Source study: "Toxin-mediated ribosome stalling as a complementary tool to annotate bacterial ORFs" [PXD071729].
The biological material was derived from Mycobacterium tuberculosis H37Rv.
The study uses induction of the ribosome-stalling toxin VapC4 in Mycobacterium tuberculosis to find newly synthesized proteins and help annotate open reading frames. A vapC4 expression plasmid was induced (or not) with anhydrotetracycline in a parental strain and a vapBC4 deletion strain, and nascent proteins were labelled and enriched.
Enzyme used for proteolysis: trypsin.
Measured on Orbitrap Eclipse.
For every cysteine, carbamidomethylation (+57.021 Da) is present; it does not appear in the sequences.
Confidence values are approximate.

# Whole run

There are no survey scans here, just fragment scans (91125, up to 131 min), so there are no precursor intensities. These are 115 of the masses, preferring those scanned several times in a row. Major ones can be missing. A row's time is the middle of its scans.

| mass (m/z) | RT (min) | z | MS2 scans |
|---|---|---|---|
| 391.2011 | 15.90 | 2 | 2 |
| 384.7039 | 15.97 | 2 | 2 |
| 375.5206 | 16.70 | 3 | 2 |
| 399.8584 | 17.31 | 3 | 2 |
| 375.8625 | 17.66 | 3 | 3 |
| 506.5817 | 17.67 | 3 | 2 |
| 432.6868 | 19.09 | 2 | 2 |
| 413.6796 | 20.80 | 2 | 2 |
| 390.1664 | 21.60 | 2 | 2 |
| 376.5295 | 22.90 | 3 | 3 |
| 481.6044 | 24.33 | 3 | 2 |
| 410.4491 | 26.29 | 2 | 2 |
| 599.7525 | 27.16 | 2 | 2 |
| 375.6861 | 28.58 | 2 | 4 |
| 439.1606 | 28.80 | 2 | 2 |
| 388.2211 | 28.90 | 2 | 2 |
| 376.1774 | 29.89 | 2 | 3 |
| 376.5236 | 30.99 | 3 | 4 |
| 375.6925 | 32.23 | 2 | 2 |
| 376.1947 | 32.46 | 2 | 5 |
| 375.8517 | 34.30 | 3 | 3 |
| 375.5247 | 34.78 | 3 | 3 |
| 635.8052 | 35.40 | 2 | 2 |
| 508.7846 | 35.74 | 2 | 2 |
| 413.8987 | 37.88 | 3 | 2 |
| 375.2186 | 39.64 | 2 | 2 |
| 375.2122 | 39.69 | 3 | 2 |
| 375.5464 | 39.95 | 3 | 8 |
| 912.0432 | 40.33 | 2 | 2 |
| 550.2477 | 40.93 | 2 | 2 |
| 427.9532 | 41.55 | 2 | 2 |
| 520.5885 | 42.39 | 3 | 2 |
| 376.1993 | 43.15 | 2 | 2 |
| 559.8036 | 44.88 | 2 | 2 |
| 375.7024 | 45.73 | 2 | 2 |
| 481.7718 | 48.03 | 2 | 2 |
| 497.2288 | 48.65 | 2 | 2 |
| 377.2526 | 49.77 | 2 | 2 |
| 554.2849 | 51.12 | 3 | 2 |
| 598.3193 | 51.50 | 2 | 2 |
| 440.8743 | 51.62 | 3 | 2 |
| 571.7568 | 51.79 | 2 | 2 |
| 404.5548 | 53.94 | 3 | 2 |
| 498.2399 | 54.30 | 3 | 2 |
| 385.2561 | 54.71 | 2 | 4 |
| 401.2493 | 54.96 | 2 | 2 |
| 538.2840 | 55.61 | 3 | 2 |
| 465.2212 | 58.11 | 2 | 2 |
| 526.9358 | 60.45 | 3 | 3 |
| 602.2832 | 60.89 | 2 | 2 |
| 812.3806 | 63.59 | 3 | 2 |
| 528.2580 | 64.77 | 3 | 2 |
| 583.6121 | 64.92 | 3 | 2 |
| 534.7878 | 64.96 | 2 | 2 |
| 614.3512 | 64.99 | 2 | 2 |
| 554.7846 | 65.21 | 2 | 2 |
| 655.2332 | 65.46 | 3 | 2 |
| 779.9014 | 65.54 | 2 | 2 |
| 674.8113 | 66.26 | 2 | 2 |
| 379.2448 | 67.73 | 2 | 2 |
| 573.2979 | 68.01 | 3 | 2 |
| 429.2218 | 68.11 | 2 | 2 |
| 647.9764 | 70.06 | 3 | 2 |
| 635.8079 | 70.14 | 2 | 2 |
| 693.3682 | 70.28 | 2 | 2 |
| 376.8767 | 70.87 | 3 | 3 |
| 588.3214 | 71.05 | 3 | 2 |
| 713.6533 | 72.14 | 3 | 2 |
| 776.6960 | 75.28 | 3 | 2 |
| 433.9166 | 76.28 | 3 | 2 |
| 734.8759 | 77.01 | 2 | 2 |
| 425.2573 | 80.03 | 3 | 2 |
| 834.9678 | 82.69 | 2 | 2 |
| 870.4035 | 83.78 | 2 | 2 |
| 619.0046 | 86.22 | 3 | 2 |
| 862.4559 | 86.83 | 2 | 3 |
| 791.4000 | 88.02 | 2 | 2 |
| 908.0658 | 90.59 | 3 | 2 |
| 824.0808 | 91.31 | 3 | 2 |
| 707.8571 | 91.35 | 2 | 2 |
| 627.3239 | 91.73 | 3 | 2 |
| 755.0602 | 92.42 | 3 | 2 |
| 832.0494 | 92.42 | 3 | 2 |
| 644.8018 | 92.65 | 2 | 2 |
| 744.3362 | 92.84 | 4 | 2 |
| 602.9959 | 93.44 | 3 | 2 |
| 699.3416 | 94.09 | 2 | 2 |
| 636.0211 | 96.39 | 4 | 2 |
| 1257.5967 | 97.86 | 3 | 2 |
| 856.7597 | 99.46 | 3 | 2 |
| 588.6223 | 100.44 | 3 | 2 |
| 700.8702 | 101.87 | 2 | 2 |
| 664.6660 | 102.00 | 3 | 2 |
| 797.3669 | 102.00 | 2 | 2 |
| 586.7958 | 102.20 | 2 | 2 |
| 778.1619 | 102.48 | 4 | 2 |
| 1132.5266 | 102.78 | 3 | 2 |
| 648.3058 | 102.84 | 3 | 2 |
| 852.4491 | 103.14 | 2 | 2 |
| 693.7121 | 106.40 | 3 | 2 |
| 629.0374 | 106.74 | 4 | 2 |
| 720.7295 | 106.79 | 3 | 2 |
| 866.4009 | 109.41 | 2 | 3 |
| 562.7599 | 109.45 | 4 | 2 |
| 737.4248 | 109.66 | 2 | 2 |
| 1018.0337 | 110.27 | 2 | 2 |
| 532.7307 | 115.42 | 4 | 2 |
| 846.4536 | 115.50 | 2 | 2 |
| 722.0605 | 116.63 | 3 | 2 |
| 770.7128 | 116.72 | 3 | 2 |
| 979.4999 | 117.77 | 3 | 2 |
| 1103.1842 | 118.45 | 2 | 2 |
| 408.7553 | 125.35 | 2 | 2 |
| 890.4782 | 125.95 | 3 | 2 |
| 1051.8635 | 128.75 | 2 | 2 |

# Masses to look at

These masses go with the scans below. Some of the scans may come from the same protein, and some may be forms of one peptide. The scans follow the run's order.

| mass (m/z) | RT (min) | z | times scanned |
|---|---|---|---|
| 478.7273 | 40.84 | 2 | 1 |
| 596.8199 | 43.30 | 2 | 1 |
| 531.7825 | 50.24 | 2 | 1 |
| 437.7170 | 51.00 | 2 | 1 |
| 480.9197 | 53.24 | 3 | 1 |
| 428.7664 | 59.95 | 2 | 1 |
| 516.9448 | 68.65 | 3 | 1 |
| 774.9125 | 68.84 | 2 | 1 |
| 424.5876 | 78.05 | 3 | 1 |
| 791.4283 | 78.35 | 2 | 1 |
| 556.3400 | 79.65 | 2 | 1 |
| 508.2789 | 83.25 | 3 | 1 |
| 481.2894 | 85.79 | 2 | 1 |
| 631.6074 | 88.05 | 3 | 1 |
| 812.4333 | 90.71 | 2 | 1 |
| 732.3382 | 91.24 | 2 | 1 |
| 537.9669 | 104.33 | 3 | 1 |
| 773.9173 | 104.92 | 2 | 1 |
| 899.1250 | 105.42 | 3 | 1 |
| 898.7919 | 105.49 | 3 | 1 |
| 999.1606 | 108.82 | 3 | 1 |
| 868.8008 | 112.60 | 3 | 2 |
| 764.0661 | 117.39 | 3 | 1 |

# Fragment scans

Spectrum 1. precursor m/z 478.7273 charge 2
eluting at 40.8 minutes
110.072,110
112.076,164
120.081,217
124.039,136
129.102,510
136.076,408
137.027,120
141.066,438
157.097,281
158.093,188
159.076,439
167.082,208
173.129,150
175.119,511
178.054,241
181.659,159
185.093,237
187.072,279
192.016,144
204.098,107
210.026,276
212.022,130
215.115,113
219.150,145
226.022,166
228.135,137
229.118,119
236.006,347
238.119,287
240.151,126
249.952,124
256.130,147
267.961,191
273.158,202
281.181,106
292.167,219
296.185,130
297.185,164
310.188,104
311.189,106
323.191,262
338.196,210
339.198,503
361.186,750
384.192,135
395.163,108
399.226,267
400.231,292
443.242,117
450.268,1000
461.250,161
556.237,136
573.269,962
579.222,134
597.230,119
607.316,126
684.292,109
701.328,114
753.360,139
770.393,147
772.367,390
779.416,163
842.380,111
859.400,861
Best match: PSAQPDGER (confidence 99%)
Protein: NAD(P)H dehydrogenase (quinone) (lpdA, P9WHH7)
Peak identities:
m/z 175.119: y1+
m/z 361.186: y3+
m/z 573.269: y5+
m/z 701.328: y6+
m/z 772.367: y7+
m/z 859.400: y8+
m/z 185.093: b2+
m/z 256.130: b3+
m/z 384.192: b4+
m/z 158.093: y1-NH3+
m/z 556.237: y5-NH3+
m/z 842.380: y8-NH3+
m/z 167.082: b2-H2O+
m/z 238.119: b3-H2O+
m/z 157.097: a2+
m/z 228.135: a3+

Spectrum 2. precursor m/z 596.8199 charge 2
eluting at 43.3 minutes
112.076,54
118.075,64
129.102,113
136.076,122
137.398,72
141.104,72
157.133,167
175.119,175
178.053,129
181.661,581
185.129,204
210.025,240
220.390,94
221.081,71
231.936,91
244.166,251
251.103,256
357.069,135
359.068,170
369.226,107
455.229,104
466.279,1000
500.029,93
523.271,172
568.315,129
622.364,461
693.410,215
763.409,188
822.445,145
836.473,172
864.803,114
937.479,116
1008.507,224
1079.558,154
Best match: IAADEAGVPPPR (confidence 99%)
Protein: Possible oxidoreductase (Rv0139, P96816)
Peak identities:
m/z 175.119: y1+
m/z 369.226: y3+
m/z 466.279: y4+
m/z 622.364: y6+
m/z 693.410: y7+
m/z 822.445: y8+
m/z 937.479: y9+
m/z 1008.507: y10+
m/z 1079.558: y11+
m/z 185.129: b2+
m/z 157.133: a2+

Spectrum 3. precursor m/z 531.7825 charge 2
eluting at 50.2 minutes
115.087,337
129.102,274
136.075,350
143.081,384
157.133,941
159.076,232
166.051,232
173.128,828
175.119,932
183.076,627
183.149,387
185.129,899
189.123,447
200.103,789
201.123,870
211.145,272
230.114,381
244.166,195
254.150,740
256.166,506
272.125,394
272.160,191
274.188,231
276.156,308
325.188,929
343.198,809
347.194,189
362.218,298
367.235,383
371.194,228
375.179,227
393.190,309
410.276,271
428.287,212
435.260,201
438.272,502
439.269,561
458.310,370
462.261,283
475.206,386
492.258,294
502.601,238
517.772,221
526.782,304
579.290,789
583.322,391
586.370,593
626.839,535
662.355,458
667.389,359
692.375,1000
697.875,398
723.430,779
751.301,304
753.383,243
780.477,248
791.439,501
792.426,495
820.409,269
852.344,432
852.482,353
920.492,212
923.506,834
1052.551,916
Best match: AAEVISGPYR (confidence 99%)
Protein: Epoxide hydrolase A (ephA, I6YGS0)
Peak identities:
m/z 175.119: y1+
m/z 492.258: y4+
m/z 579.290: y5+
m/z 692.375: y6+
m/z 791.439: y7+
m/z 920.492: y8+
m/z 143.081: b2+
m/z 272.125: b3+
m/z 371.194: b4+
m/z 115.087: a2+
m/z 343.198: a4+
m/z 136.075: immonium Y
Likely co-fragmented peptide: AQAASLEAEHQAIVR (3+, m/z 531.95): b2+ 200.103, y2+ 274.188, y4+ 458.310, y5+ 586.370, y6+ 723.430, y8+ 923.506, y9+ 1052.551

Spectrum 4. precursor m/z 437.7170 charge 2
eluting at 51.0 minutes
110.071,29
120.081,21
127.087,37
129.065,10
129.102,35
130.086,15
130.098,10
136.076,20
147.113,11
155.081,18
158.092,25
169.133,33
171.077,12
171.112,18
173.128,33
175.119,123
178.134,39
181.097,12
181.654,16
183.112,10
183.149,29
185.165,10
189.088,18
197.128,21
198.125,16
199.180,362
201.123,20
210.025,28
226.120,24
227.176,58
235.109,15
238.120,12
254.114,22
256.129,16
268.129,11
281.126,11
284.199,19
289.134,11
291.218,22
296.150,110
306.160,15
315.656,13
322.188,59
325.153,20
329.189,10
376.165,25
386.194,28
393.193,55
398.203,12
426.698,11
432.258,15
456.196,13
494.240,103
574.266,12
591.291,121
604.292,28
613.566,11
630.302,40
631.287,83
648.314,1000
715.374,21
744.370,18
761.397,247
Best match: unidentified

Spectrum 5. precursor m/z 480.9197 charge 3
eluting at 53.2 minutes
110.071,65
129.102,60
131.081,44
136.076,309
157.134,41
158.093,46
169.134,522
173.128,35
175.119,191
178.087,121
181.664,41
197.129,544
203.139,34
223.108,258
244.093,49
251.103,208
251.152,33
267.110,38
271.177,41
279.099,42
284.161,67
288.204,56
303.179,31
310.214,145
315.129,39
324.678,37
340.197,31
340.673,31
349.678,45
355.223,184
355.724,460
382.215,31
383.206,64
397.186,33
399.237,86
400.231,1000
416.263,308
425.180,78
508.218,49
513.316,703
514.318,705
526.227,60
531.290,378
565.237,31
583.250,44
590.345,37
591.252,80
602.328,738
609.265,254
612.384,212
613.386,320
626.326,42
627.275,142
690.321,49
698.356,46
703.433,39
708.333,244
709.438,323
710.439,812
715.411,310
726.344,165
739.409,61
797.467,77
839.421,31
Best match: SAEHTTVLADQLR (confidence 99%)
Protein: Possible conserved membrane protein (Rv0538, O06404)
Peak identities:
m/z 175.119: y1+
m/z 288.204: y2+
m/z 416.263: y3+
m/z 531.290: y4+
m/z 602.328: y5+
m/z 715.411: y6+
m/z 425.180: b4+
m/z 526.227: b5+
m/z 627.275: b6+
m/z 726.344: b7+
m/z 839.421: b8+
m/z 158.093: y1-NH3+
m/z 271.177: y2-NH3+
m/z 399.237: y3-NH3+
m/z 508.218: b5-H2O+
m/z 609.265: b6-H2O+
m/z 708.333: b7-H2O+
m/z 131.081: a2+
m/z 397.186: a4+
m/z 315.129: internal ADQ
m/z 110.071: immonium H
Likely co-fragmented peptide: YSPVLPAGR (2+, m/z 480.27): b2+ 251.103, y3+ 303.179, y4+ 400.231, y5+ 513.316, y6+ 612.384, y7+ 709.438

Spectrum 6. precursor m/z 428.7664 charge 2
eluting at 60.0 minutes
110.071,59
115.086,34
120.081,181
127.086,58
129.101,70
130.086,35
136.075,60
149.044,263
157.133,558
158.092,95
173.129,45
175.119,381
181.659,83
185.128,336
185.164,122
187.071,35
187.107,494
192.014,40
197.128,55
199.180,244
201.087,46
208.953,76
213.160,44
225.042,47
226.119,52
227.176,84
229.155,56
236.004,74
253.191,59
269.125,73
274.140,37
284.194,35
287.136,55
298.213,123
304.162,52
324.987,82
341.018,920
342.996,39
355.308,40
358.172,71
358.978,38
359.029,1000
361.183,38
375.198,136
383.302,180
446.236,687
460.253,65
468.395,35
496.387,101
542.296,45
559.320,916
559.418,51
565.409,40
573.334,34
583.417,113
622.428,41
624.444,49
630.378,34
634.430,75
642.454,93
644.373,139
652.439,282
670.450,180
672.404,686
Best match: ALILAAER (confidence 99%)
Protein: Possible oxidoreductase (Rv0139, P96816)
Peak identities:
m/z 175.119: y1+
m/z 304.162: y2+
m/z 375.198: y3+
m/z 446.236: y4+
m/z 559.320: y5+
m/z 672.404: y6+
m/z 185.128: b2+
m/z 298.213: b3+
m/z 158.092: y1-NH3+
m/z 287.136: y2-NH3+
m/z 358.172: y3-NH3+
m/z 542.296: y5-NH3+
m/z 157.133: a2+

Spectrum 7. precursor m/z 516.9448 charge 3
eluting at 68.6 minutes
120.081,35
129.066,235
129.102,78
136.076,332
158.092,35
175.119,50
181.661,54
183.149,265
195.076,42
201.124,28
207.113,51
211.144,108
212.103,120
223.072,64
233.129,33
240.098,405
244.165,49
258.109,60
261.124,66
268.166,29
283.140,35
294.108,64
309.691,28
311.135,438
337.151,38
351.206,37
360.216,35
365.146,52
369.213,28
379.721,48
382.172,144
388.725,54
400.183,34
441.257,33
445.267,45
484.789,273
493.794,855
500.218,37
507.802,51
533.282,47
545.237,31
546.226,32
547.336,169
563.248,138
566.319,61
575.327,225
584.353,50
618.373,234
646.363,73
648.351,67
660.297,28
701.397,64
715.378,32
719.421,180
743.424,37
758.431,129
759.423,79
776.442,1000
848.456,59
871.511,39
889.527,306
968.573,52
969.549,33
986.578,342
Best match: EQAAYPLGTAFRPK (confidence 99%)
Protein: Probable glycine dehydrogenase (decarboxylating) (gcvP, P9WN53)
Peak identities:
m/z 244.165: y2+
m/z 547.336: y4+
m/z 618.373: y5+
m/z 309.691: y5++
m/z 719.421: y6+
m/z 360.216: y6++
m/z 776.442: y7+
m/z 388.725: y7++
m/z 889.527: y8+
m/z 445.267: y8++
m/z 986.578: y9+
m/z 493.794: y9++
m/z 575.327: y10++
m/z 646.363: y12++
m/z 258.109: b2+
m/z 400.183: b4+
m/z 563.248: b5+
m/z 660.297: b6+
m/z 129.102: y1-H2O+
m/z 351.206: y6-H2O++
m/z 758.431: y7-H2O+
m/z 759.423: y7-NH3+
m/z 379.721: y7-H2O++
m/z 871.511: y8-H2O+
m/z 968.573: y9-H2O+
m/z 969.549: y9-NH3+
m/z 484.789: y9-H2O++
m/z 566.319: y10-H2O++
m/z 240.098: b2-H2O+
m/z 311.135: b3-H2O+
m/z 382.172: b4-H2O+
m/z 545.237: b5-H2O+
m/z 546.226: b5-NH3+
m/z 183.149: internal PL-CO
m/z 211.144: internal PL
m/z 233.129: internal YP-CO
m/z 261.124: internal YP
m/z 268.166: internal PLG
m/z 369.213: internal PLGT
m/z 120.081: immonium F
m/z 136.076: immonium Y

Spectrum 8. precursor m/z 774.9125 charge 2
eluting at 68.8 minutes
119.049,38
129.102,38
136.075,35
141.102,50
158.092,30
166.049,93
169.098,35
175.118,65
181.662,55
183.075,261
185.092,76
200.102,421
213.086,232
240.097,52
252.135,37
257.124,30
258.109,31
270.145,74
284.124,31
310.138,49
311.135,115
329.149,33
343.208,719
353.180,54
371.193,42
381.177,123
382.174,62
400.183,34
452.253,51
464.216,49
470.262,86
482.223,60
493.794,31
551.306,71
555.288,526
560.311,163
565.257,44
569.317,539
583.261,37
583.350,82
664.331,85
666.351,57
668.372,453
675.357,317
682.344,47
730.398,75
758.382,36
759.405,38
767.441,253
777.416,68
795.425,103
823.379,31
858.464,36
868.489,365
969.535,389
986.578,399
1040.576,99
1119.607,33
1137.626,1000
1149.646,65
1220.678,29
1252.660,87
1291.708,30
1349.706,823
The same neutral mass as scan 7, in a different charge state and at about the same time. The peaks in common include scan 7's b2+, b4+, y9+ and y9++.
Best match: EQAAYPLGTAFRPK (confidence 90%)
Protein: Probable glycine dehydrogenase (decarboxylating) (gcvP, P9WN53)
Peak identities:
m/z 986.578: y9+
m/z 493.794: y9++
m/z 1149.646: y10+
m/z 1220.678: y11+
m/z 1291.708: y12+
m/z 258.109: b2+
m/z 329.149: b3+
m/z 400.183: b4+
m/z 129.102: y1-H2O+
m/z 240.097: b2-H2O+
m/z 311.135: b3-H2O+
m/z 382.174: b4-H2O+
m/z 136.075: immonium Y
Likely co-fragmented peptide: AQPDPATTVLPDPAR (2+, m/z 774.90): y1+ 175.118, b2+ 200.102, y3+ 343.208, y5+ 555.288, y6+ 668.372, y7+ 767.441, y8+ 868.489, y9+ 969.535, y10+ 1040.576, y11+ 1137.626, y12+ 1252.660, y13+ 1349.706

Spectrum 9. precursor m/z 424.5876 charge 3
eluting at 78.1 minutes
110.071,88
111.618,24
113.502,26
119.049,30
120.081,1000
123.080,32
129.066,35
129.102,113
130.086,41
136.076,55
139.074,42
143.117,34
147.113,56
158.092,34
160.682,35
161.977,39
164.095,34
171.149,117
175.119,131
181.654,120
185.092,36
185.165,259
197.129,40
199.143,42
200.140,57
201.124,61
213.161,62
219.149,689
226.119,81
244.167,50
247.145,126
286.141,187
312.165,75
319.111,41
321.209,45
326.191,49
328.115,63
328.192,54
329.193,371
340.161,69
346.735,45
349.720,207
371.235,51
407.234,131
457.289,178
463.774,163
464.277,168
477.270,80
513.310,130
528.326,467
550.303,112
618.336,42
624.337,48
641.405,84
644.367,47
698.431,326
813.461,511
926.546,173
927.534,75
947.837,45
Best match: FVVLDGLAKPGR (confidence 99%)
Protein: 3-dehydroquinate synthase (aroB, P9WPX9)
Peak identities:
m/z 175.119: y1+
m/z 329.193: y3+
m/z 457.289: y4+
m/z 528.326: y5+
m/z 641.405: y6+
m/z 321.209: y6++
m/z 698.431: y7+
m/z 349.720: y7++
m/z 813.461: y8+
m/z 407.234: y8++
m/z 926.546: y9+
m/z 463.774: y9++
m/z 513.310: y10++
m/z 247.145: b2+
m/z 158.092: y1-NH3+
m/z 312.165: y3-NH3+
m/z 219.149: a2+
m/z 171.149: internal VV-CO
m/z 185.165: internal VL-CO
m/z 199.143: internal VV
m/z 200.140: internal AK
m/z 213.161: internal VL
m/z 286.141: internal LDG
m/z 120.081: immonium F
m/z 464.277: y9++ M+1

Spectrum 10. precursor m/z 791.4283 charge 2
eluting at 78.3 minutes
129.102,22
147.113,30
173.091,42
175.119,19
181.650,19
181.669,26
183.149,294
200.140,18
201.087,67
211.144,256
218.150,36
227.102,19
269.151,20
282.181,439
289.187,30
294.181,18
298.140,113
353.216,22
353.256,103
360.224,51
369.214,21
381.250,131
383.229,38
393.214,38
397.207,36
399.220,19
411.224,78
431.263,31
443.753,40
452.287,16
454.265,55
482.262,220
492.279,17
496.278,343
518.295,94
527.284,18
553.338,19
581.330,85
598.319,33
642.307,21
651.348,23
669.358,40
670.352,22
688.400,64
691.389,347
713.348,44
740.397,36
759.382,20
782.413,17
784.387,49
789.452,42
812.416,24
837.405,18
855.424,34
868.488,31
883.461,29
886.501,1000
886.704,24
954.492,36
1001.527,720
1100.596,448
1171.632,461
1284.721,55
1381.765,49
Best match: AEPLAVDPTGLSAAAAK (confidence 99%)
Protein: ESX-1 secretion-associated protein EspJ (espJ, P9WJC3)
Peak identities:
m/z 147.113: y1+
m/z 218.150: y2+
m/z 289.187: y3+
m/z 360.224: y4+
m/z 431.263: y5+
m/z 518.295: y6+
m/z 688.400: y8+
m/z 789.452: y9+
m/z 886.501: y10+
m/z 443.753: y10++
m/z 1001.527: y11+
m/z 1100.596: y12+
m/z 1171.632: y13+
m/z 1284.721: y14+
m/z 1381.765: y15+
m/z 691.389: y15++
m/z 201.087: b2+
m/z 298.140: b3+
m/z 411.224: b4+
m/z 482.262: b5+
m/z 581.330: b6+
m/z 129.102: y1-H2O+
m/z 200.140: y2-H2O+
m/z 868.488: y10-H2O+
m/z 393.214: b4-H2O+
m/z 173.091: a2+
m/z 383.229: a4+
m/z 454.265: a5+
m/z 553.338: a6+
m/z 183.149: internal PL-CO
m/z 211.144: internal PL
m/z 227.102: internal EP
m/z 282.181: internal PLA
m/z 369.214: internal PTGL
m/z 381.250: internal PLAV
m/z 496.278: internal PLAVD
m/z 527.284: internal PTGLSA

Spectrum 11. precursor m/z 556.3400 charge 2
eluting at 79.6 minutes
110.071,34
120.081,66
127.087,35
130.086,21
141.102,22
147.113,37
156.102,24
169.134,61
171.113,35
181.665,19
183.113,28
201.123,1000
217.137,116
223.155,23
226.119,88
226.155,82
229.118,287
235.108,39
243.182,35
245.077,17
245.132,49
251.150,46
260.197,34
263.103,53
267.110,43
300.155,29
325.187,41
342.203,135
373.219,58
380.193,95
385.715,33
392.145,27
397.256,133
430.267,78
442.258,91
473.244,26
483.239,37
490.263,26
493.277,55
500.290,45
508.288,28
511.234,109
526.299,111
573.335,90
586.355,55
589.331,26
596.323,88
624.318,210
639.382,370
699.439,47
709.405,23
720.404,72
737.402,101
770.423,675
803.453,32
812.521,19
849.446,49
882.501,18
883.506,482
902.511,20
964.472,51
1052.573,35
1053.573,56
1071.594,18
Best match: VAELLGVPVSK (confidence 90%)
Protein: DNA-binding protein Rv2175c (Rv2175c, O53509)
Peak identities:
m/z 147.113: y1+
m/z 430.267: y4+
m/z 586.355: y6+
m/z 699.439: y7+
m/z 812.521: y8+
m/z 171.113: b2+
m/z 300.155: b3+
m/z 130.086: y1-NH3+
Likely co-fragmented peptide: DIIMLEHIK (2+, m/z 556.31): b2+ 229.118, y2+ 260.197, b3+ 342.203, y3+ 397.256, b4+ 473.244, y4+ 526.299, y5+ 639.382, y6+ 770.423, y7+ 883.506

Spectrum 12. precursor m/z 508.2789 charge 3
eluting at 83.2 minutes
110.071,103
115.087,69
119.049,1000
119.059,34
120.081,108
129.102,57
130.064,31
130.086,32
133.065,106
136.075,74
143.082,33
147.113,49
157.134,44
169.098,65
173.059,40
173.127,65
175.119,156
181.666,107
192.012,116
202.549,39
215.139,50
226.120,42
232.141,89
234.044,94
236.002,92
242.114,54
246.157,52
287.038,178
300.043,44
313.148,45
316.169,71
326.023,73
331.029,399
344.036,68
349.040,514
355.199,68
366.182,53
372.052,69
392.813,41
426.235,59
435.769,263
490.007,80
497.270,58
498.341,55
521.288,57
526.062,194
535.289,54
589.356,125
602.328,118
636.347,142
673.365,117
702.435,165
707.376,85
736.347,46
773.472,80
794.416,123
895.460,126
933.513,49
Best match: AASLTAITSANYIAR (confidence 99%)
Protein: Probable glycine dehydrogenase (decarboxylating) (gcvP, P9WN53)
Peak identities:
m/z 175.119: y1+
m/z 246.157: y2+
m/z 636.347: y5+
m/z 707.376: y6+
m/z 794.416: y7+
m/z 895.460: y8+
m/z 143.082: b2+
m/z 426.235: b5-H2O+
m/z 497.270: b6-H2O+
m/z 115.087: a2+
m/z 136.075: immonium Y

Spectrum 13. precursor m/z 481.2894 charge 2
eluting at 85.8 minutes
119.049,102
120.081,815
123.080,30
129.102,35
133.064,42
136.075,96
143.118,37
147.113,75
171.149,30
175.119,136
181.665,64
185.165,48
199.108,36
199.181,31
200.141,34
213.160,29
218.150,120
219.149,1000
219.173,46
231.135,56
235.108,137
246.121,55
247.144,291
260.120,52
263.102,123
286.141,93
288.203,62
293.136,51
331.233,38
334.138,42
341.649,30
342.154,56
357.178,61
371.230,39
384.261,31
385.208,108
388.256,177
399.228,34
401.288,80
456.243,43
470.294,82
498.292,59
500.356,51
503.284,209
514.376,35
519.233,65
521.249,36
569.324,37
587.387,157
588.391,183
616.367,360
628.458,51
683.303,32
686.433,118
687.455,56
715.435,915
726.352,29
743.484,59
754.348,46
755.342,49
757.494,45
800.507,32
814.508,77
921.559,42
Against scan 9, the neutral mass is about 310.18 Da lighter. Recurring here: scan 9's b2+. Shifted by that mass: that scan's y4+ to 147.113 (y1+ here), y5+ to 218.150 (y2+ here), y6+ to 331.233 (y3+ here), y7+ to 388.256 (y4+ here), y8+ to 503.284 (y5+ here).
Best match: FVVLDGLAK (confidence 99%)
Protein: 3-dehydroquinate synthase (aroB, P9WPX9)
Peak identities:
m/z 147.113: y1+
m/z 218.150: y2+
m/z 331.233: y3+
m/z 388.256: y4+
m/z 503.284: y5+
m/z 616.367: y6+
m/z 715.435: y7+
m/z 814.508: y8+
m/z 247.144: b2+
m/z 129.102: y1-H2O+
m/z 200.141: y2-H2O+
m/z 371.230: y4-NH3+
m/z 219.149: a2+
m/z 185.165: internal VL-CO
m/z 213.160: internal VL
m/z 286.141: internal LDG
m/z 357.178: internal DGLA
m/z 385.208: internal VLDG
m/z 120.081: immonium F

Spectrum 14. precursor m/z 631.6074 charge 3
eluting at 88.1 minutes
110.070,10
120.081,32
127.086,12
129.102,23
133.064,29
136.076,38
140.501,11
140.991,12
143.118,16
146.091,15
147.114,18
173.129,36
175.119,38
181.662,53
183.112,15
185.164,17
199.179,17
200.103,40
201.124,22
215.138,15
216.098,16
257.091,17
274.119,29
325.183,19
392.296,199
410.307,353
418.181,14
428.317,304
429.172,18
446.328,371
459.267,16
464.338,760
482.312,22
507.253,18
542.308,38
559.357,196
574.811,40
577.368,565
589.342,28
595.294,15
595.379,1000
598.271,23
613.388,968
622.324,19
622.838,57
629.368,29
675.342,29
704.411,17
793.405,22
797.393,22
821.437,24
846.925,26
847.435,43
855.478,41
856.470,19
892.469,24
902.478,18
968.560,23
Best match: no reliable match

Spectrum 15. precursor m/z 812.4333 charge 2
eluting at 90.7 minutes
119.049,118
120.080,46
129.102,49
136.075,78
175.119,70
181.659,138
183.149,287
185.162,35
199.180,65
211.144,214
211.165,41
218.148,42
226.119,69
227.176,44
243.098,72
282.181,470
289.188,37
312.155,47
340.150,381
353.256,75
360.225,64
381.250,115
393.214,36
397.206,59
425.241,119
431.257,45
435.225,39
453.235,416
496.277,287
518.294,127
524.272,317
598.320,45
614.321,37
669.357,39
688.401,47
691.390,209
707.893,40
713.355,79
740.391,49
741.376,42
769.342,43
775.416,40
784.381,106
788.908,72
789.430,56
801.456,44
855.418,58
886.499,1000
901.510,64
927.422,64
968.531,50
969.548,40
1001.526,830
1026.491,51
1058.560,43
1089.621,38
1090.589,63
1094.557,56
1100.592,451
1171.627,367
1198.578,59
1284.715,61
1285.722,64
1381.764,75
Relative to scan 10, this peptide measures about 42.01 Da heavier. Recurring here: scan 10's y8+, y10+, y11+, y12+, y13+, y14+, y15+ and y15++. Shifted by that mass: that scan's b2+ to 243.098, b3+ to 340.150, b4+ to 453.235, b5+ to 524.272.
Best match: [Acetyl]-AEPLAVDPTGLSAAAAK (confidence 99%)
Protein: ESX-1 secretion-associated protein EspJ (espJ, P9WJC3)
Peak identities:
m/z 218.148: y2+
m/z 289.188: y3+
m/z 360.225: y4+
m/z 431.257: y5+
m/z 518.294: y6+
m/z 688.401: y8+
m/z 886.499: y10+
m/z 1001.526: y11+
m/z 1100.592: y12+
m/z 1171.627: y13+
m/z 1284.715: y14+
m/z 1381.764: y15+
m/z 691.390: y15++
m/z 243.098: b2+
m/z 340.150: b3+
m/z 453.235: b4+
m/z 524.272: b5+
m/z 129.102: y1-H2O+
m/z 435.225: b4-H2O+
m/z 312.155: a3+
m/z 425.241: a4+
m/z 496.277: a5+
m/z 183.149: internal PL-CO
m/z 211.144: internal PL
m/z 282.181: internal PLA
m/z 381.250: internal PLAV
m/z 1285.722: y14+ M+1

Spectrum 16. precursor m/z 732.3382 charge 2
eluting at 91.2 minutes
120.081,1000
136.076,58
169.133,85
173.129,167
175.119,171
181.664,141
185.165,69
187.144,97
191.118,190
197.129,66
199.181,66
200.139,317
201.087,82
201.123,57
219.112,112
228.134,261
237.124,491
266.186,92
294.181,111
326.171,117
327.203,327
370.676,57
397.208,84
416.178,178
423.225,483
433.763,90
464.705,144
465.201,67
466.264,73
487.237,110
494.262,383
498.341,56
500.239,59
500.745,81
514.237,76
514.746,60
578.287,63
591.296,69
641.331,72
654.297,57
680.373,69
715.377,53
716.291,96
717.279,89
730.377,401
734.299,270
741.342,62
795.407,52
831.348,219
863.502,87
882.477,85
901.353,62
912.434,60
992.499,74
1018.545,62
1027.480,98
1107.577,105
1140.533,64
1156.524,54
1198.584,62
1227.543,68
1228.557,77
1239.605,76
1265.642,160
Best match: NLVCSCPPVEAFA (confidence 99%)
Protein: Probable glycine dehydrogenase (decarboxylating) (gcvP, P9WN53)
Peak identities:
m/z 237.124: y2+
m/z 730.377: y7+
m/z 228.134: b2+
m/z 327.203: b3+
m/z 487.237: b4+
m/z 734.299: b6+
m/z 831.348: b7+
m/z 1027.480: b9+
m/z 1156.524: b10+
m/z 1227.543: b11+
m/z 219.112: y2-H2O+
m/z 716.291: b6-H2O+
m/z 717.279: b6-NH3+
m/z 200.139: a2+
m/z 169.133: internal PV-CO
m/z 197.129: internal PV
m/z 201.087: internal EA
m/z 294.181: internal PPV
m/z 326.171: internal PVE
m/z 397.208: internal PVEA
m/z 423.225: internal PPVE
m/z 494.262: internal PPVEA
m/z 641.331: internal PPVEAF
m/z 120.081: immonium F
m/z 1228.557: b11+ M+1

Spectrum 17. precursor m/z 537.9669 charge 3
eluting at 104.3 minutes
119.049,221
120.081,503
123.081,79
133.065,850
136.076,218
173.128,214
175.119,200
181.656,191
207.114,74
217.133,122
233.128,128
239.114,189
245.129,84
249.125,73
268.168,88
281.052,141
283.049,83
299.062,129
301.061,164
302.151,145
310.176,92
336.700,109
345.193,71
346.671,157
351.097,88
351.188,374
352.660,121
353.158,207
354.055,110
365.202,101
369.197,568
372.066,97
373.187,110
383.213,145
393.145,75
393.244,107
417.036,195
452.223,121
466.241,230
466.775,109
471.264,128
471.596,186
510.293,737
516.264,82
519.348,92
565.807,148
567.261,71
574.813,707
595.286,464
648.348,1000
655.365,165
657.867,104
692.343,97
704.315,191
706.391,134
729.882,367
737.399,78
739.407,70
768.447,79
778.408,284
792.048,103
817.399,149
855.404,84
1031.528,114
Best match: SLPGLLTILHDGGYR (confidence 90%)
Protein: DNA-binding protein Rv2175c (Rv2175c, O53509)
Peak identities:
m/z 175.119: y1+
m/z 452.223: y4+
m/z 567.261: y5+
m/z 704.315: y6+
m/z 352.660: y6++
m/z 817.399: y7+
m/z 1031.528: y9+
m/z 516.264: y9++
m/z 657.867: y12++
m/z 706.391: y13++
m/z 471.264: y13+++
m/z 173.128: a2+
m/z 136.076: immonium Y
m/z 471.596: y13+++ M+1
Likely co-fragmented peptide: THNLEPYFESFINNLRR (4+, m/z 538.27): b2+ 239.114, b3+ 353.158, b4+ 466.241, b5+ 595.286, b6+ 692.343, b7+ 855.404

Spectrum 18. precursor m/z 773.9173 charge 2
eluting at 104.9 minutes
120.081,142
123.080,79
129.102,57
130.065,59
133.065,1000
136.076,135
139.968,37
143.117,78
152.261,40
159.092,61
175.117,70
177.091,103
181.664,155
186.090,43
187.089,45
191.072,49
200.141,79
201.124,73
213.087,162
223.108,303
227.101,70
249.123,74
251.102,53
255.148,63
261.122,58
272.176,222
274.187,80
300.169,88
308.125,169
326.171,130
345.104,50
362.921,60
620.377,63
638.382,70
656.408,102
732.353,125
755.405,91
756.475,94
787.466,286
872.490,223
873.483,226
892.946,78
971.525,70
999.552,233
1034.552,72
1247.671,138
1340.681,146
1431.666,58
Best match: WLFTPDPSLTITR (confidence 90%)
Protein: DNA-binding protein Rv2175c (Rv2175c, O53509)
Peak identities:
m/z 175.117: y1+
m/z 787.466: y7+
m/z 999.552: y9+
m/z 1247.671: y11+
m/z 300.169: b2+
m/z 272.176: a2+
m/z 120.081: immonium F
m/z 159.092: immonium W

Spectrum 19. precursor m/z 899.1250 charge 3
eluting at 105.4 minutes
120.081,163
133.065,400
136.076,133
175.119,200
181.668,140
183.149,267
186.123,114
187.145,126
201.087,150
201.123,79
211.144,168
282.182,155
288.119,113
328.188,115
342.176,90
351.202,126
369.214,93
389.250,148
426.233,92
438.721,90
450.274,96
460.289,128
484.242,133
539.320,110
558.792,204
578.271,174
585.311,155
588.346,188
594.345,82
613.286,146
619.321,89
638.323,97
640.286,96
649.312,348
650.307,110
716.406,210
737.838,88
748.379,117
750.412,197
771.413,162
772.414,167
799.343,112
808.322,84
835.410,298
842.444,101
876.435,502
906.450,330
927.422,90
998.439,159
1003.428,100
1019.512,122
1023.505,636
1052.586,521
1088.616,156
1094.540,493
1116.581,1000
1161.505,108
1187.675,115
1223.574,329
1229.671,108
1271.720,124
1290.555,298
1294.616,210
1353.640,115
Best match: TLATGIYAAGDCTGLLPLASVAAM[Oxidation]QGR picked at isotope +1 (confidence 90%)
Protein: NAD(P)H dehydrogenase (quinone) (lpdA, P9WHH7)
Peak identities:
m/z 175.119: y1+
m/z 578.271: y5+
m/z 649.312: y6+
m/z 748.379: y7+
m/z 835.410: y8+
m/z 906.450: y9+
m/z 1019.512: y10+
m/z 1116.581: y11+
m/z 558.792: y11++
m/z 1229.671: y12+
m/z 585.311: y6-CH4SO+
m/z 771.413: y8-CH4SO+
m/z 842.444: y9-CH4SO+
m/z 1052.586: y11-CH4SO+
m/z 369.214: b4-H2O+
m/z 426.233: b5-H2O+
m/z 539.320: b6-H2O+
m/z 187.145: a2+
m/z 282.182: internal PLA
m/z 136.076: immonium Y
m/z 772.414: y8-CH4SO+ M+1

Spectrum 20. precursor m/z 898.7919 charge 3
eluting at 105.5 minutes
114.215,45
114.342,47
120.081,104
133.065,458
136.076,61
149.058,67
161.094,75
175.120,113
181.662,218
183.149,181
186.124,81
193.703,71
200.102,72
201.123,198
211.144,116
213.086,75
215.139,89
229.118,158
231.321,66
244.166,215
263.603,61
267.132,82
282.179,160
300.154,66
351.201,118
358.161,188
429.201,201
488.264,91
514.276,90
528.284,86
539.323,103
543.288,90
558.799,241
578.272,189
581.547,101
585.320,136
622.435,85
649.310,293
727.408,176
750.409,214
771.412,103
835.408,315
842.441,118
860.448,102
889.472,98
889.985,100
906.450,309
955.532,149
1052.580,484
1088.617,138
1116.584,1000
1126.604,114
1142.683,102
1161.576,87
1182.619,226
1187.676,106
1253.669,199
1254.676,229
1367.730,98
Best match: TLATGIYAAGDCTGLLPLASVAAM[Oxidation]QGR (confidence 90%)
Protein: NAD(P)H dehydrogenase (quinone) (lpdA, P9WHH7)
Peak identities:
m/z 175.120: y1+
m/z 578.272: y5+
m/z 649.310: y6+
m/z 835.408: y8+
m/z 906.450: y9+
m/z 1116.584: y11+
m/z 558.799: y11++
m/z 215.139: b2+
m/z 514.276: y5-CH4SO+
m/z 771.412: y8-CH4SO+
m/z 955.532: y10-CH4SO+
m/z 1052.580: y11-CH4SO+
m/z 539.323: b6-H2O+
m/z 200.102: internal AAG
m/z 282.179: internal PLA
m/z 136.076: immonium Y

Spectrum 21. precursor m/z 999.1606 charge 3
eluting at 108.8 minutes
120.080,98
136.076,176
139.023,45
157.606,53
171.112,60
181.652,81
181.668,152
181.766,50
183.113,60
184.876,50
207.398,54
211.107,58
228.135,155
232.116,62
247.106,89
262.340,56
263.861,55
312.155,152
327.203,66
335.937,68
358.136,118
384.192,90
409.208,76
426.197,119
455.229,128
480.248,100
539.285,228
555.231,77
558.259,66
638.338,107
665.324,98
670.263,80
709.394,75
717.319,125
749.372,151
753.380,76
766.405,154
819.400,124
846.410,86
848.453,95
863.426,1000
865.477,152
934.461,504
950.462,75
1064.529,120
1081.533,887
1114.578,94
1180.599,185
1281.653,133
Best match: LNPDVNLVDTLNGGEYTVFAPTNAAFDK (confidence 90%)
Protein: Cell surface glycolipoprotein MPT83 (mpt83, P9WNF3)
Peak identities:
m/z 409.208: y3+
m/z 480.248: y4+
m/z 665.324: y6+
m/z 863.426: y8+
m/z 934.461: y9+
m/z 1180.599: y11+
m/z 1281.653: y12+
m/z 228.135: b2+
m/z 539.285: b5+
m/z 766.405: b7+
m/z 865.477: b8+
m/z 232.116: y4-NH3++
m/z 211.107: b2-NH3+
m/z 848.453: b8-NH3+
m/z 1064.529: b10-NH3+
m/z 312.155: internal PDV
m/z 327.203: internal VNL
m/z 358.136: internal NGGE
m/z 426.197: internal NPDV
m/z 120.080: immonium F
m/z 136.076: immonium Y

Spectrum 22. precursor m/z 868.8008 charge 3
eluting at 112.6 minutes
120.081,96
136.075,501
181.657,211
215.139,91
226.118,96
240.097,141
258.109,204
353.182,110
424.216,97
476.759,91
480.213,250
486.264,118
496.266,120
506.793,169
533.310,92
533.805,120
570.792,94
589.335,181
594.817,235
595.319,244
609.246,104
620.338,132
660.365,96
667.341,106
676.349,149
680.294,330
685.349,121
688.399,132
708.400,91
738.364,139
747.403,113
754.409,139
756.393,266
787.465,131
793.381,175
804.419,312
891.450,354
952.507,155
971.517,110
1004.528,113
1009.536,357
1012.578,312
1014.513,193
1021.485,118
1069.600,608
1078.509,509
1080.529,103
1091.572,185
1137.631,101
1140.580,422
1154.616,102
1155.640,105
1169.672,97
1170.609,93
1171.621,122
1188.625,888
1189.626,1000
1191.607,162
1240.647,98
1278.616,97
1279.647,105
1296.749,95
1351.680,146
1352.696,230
Best match: ITVNELAQTLAVYPSLSGSITEAAR (confidence 90%)
Protein: NAD(P)H dehydrogenase (quinone) (lpdA, P9WHH7)
Peak identities:
m/z 660.365: y6+
m/z 747.403: y7+
m/z 804.419: y8+
m/z 891.450: y9+
m/z 1004.528: y10+
m/z 1091.572: y11+
m/z 1188.625: y12+
m/z 594.817: y12++
m/z 1351.680: y13+
m/z 676.349: y13++
m/z 215.139: b2+
m/z 1170.609: y12-H2O+
m/z 667.341: y13-H2O++
m/z 952.507: b9-H2O+
m/z 1137.631: b11-NH3+
m/z 136.075: immonium Y
m/z 595.319: y12++ M+1
m/z 1171.621: y12-H2O+ M+1
m/z 1189.626: y12+ M+1
Likely co-fragmented peptide: EQIAATAAISAGDQSIGDLIAEAM[Oxidation]DK (3+, m/z 869.09): b2+ 258.109, y4+ 480.213, y6+ 680.294, b7+ 685.349, b8+ 756.393, y7+ 793.381, y9+ 1021.485, y10+ 1078.509, y12+ 1278.616

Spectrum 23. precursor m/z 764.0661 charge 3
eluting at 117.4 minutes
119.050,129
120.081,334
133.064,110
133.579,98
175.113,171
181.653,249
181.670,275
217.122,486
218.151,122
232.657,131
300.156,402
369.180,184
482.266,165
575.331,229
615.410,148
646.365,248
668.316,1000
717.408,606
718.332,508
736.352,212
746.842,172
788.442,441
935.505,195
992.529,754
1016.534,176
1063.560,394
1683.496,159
Best match: DALVSLGGGAATDVAGFAAATWLR (confidence 90%)
Protein: 3-dehydroquinate synthase (aroB, P9WPX9)
Peak identities:
m/z 575.331: y4+
m/z 646.365: y5+
m/z 717.408: y6+
m/z 788.442: y7+
m/z 935.505: y8+
m/z 992.529: y9+
m/z 1063.560: y10+
m/z 300.156: b3+
m/z 120.081: immonium F

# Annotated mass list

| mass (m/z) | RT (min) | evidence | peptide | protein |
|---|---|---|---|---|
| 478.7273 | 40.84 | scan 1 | PSAQPDGER | lpdA |
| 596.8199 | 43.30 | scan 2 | IAADEAGVPPPR | Possible oxidoreductase (P96816) |
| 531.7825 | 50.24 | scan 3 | AAEVISGPYR | ephA |
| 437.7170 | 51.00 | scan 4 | no label | - |
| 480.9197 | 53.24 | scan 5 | SAEHTTVLADQLR | Possible conserved membrane protein (O06404) |
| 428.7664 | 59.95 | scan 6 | ALILAAER | Possible oxidoreductase (P96816) |
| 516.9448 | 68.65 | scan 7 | EQAAYPLGTAFRPK | gcvP |
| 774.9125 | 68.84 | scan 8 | EQAAYPLGTAFRPK | gcvP |
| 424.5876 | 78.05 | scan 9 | FVVLDGLAKPGR | aroB |
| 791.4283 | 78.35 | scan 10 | AEPLAVDPTGLSAAAAK | espJ |
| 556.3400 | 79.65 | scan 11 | VAELLGVPVSK | Rv2175c |
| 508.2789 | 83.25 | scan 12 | AASLTAITSANYIAR | gcvP |
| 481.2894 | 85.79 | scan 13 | FVVLDGLAK | aroB |
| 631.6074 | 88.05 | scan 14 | no label | - |
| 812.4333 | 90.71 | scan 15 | [Acetyl]-AEPLAVDPTGLSAAAAK | espJ |
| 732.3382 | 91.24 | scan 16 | NLVCSCPPVEAFA | gcvP |
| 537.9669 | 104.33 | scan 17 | SLPGLLTILHDGGYR | Rv2175c |
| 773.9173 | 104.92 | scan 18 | WLFTPDPSLTITR | Rv2175c |
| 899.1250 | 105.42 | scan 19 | TLATGIYAAGDCTGLLPLASVAAM[Oxidation]QGR picked at isotope +1 | lpdA |
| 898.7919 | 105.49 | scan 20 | TLATGIYAAGDCTGLLPLASVAAM[Oxidation]QGR | lpdA |
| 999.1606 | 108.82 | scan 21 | LNPDVNLVDTLNGGEYTVFAPTNAAFDK | mpt83 |
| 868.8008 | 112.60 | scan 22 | ITVNELAQTLAVYPSLSGSITEAAR | lpdA |
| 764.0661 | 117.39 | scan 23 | DALVSLGGGAATDVAGFAAATWLR | aroB |

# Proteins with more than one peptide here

- Scans 1, 19, 20 and 22: 3 peptides of NAD(P)H dehydrogenase (quinone) (lpdA, P9WHH7). These scans cover residues 160-168, 307-333 and 438-462 of its 493 residues.
- Scans 2 and 6: 2 peptides of Possible oxidoreductase (Rv0139, P96816). These scans cover residues 218-225 and 247-258 of its 340 residues.
- Scans 7, 8, 12 and 16: 3 peptides of Probable glycine dehydrogenase (decarboxylating) (gcvP, P9WN53). These scans cover residues 761-775, 900-913 and 929-941 of its 941 residues.
- Scans 9, 13 and 23: 3 peptides of 3-dehydroquinate synthase (aroB, P9WPX9). These scans cover residues 99-122 and 332-343 of its 362 residues.
- Scans 11, 17 and 18: 3 peptides of DNA-binding protein Rv2175c (Rv2175c, O53509). These scans cover residues 35-45, 80-94 and 101-113 of its 146 residues.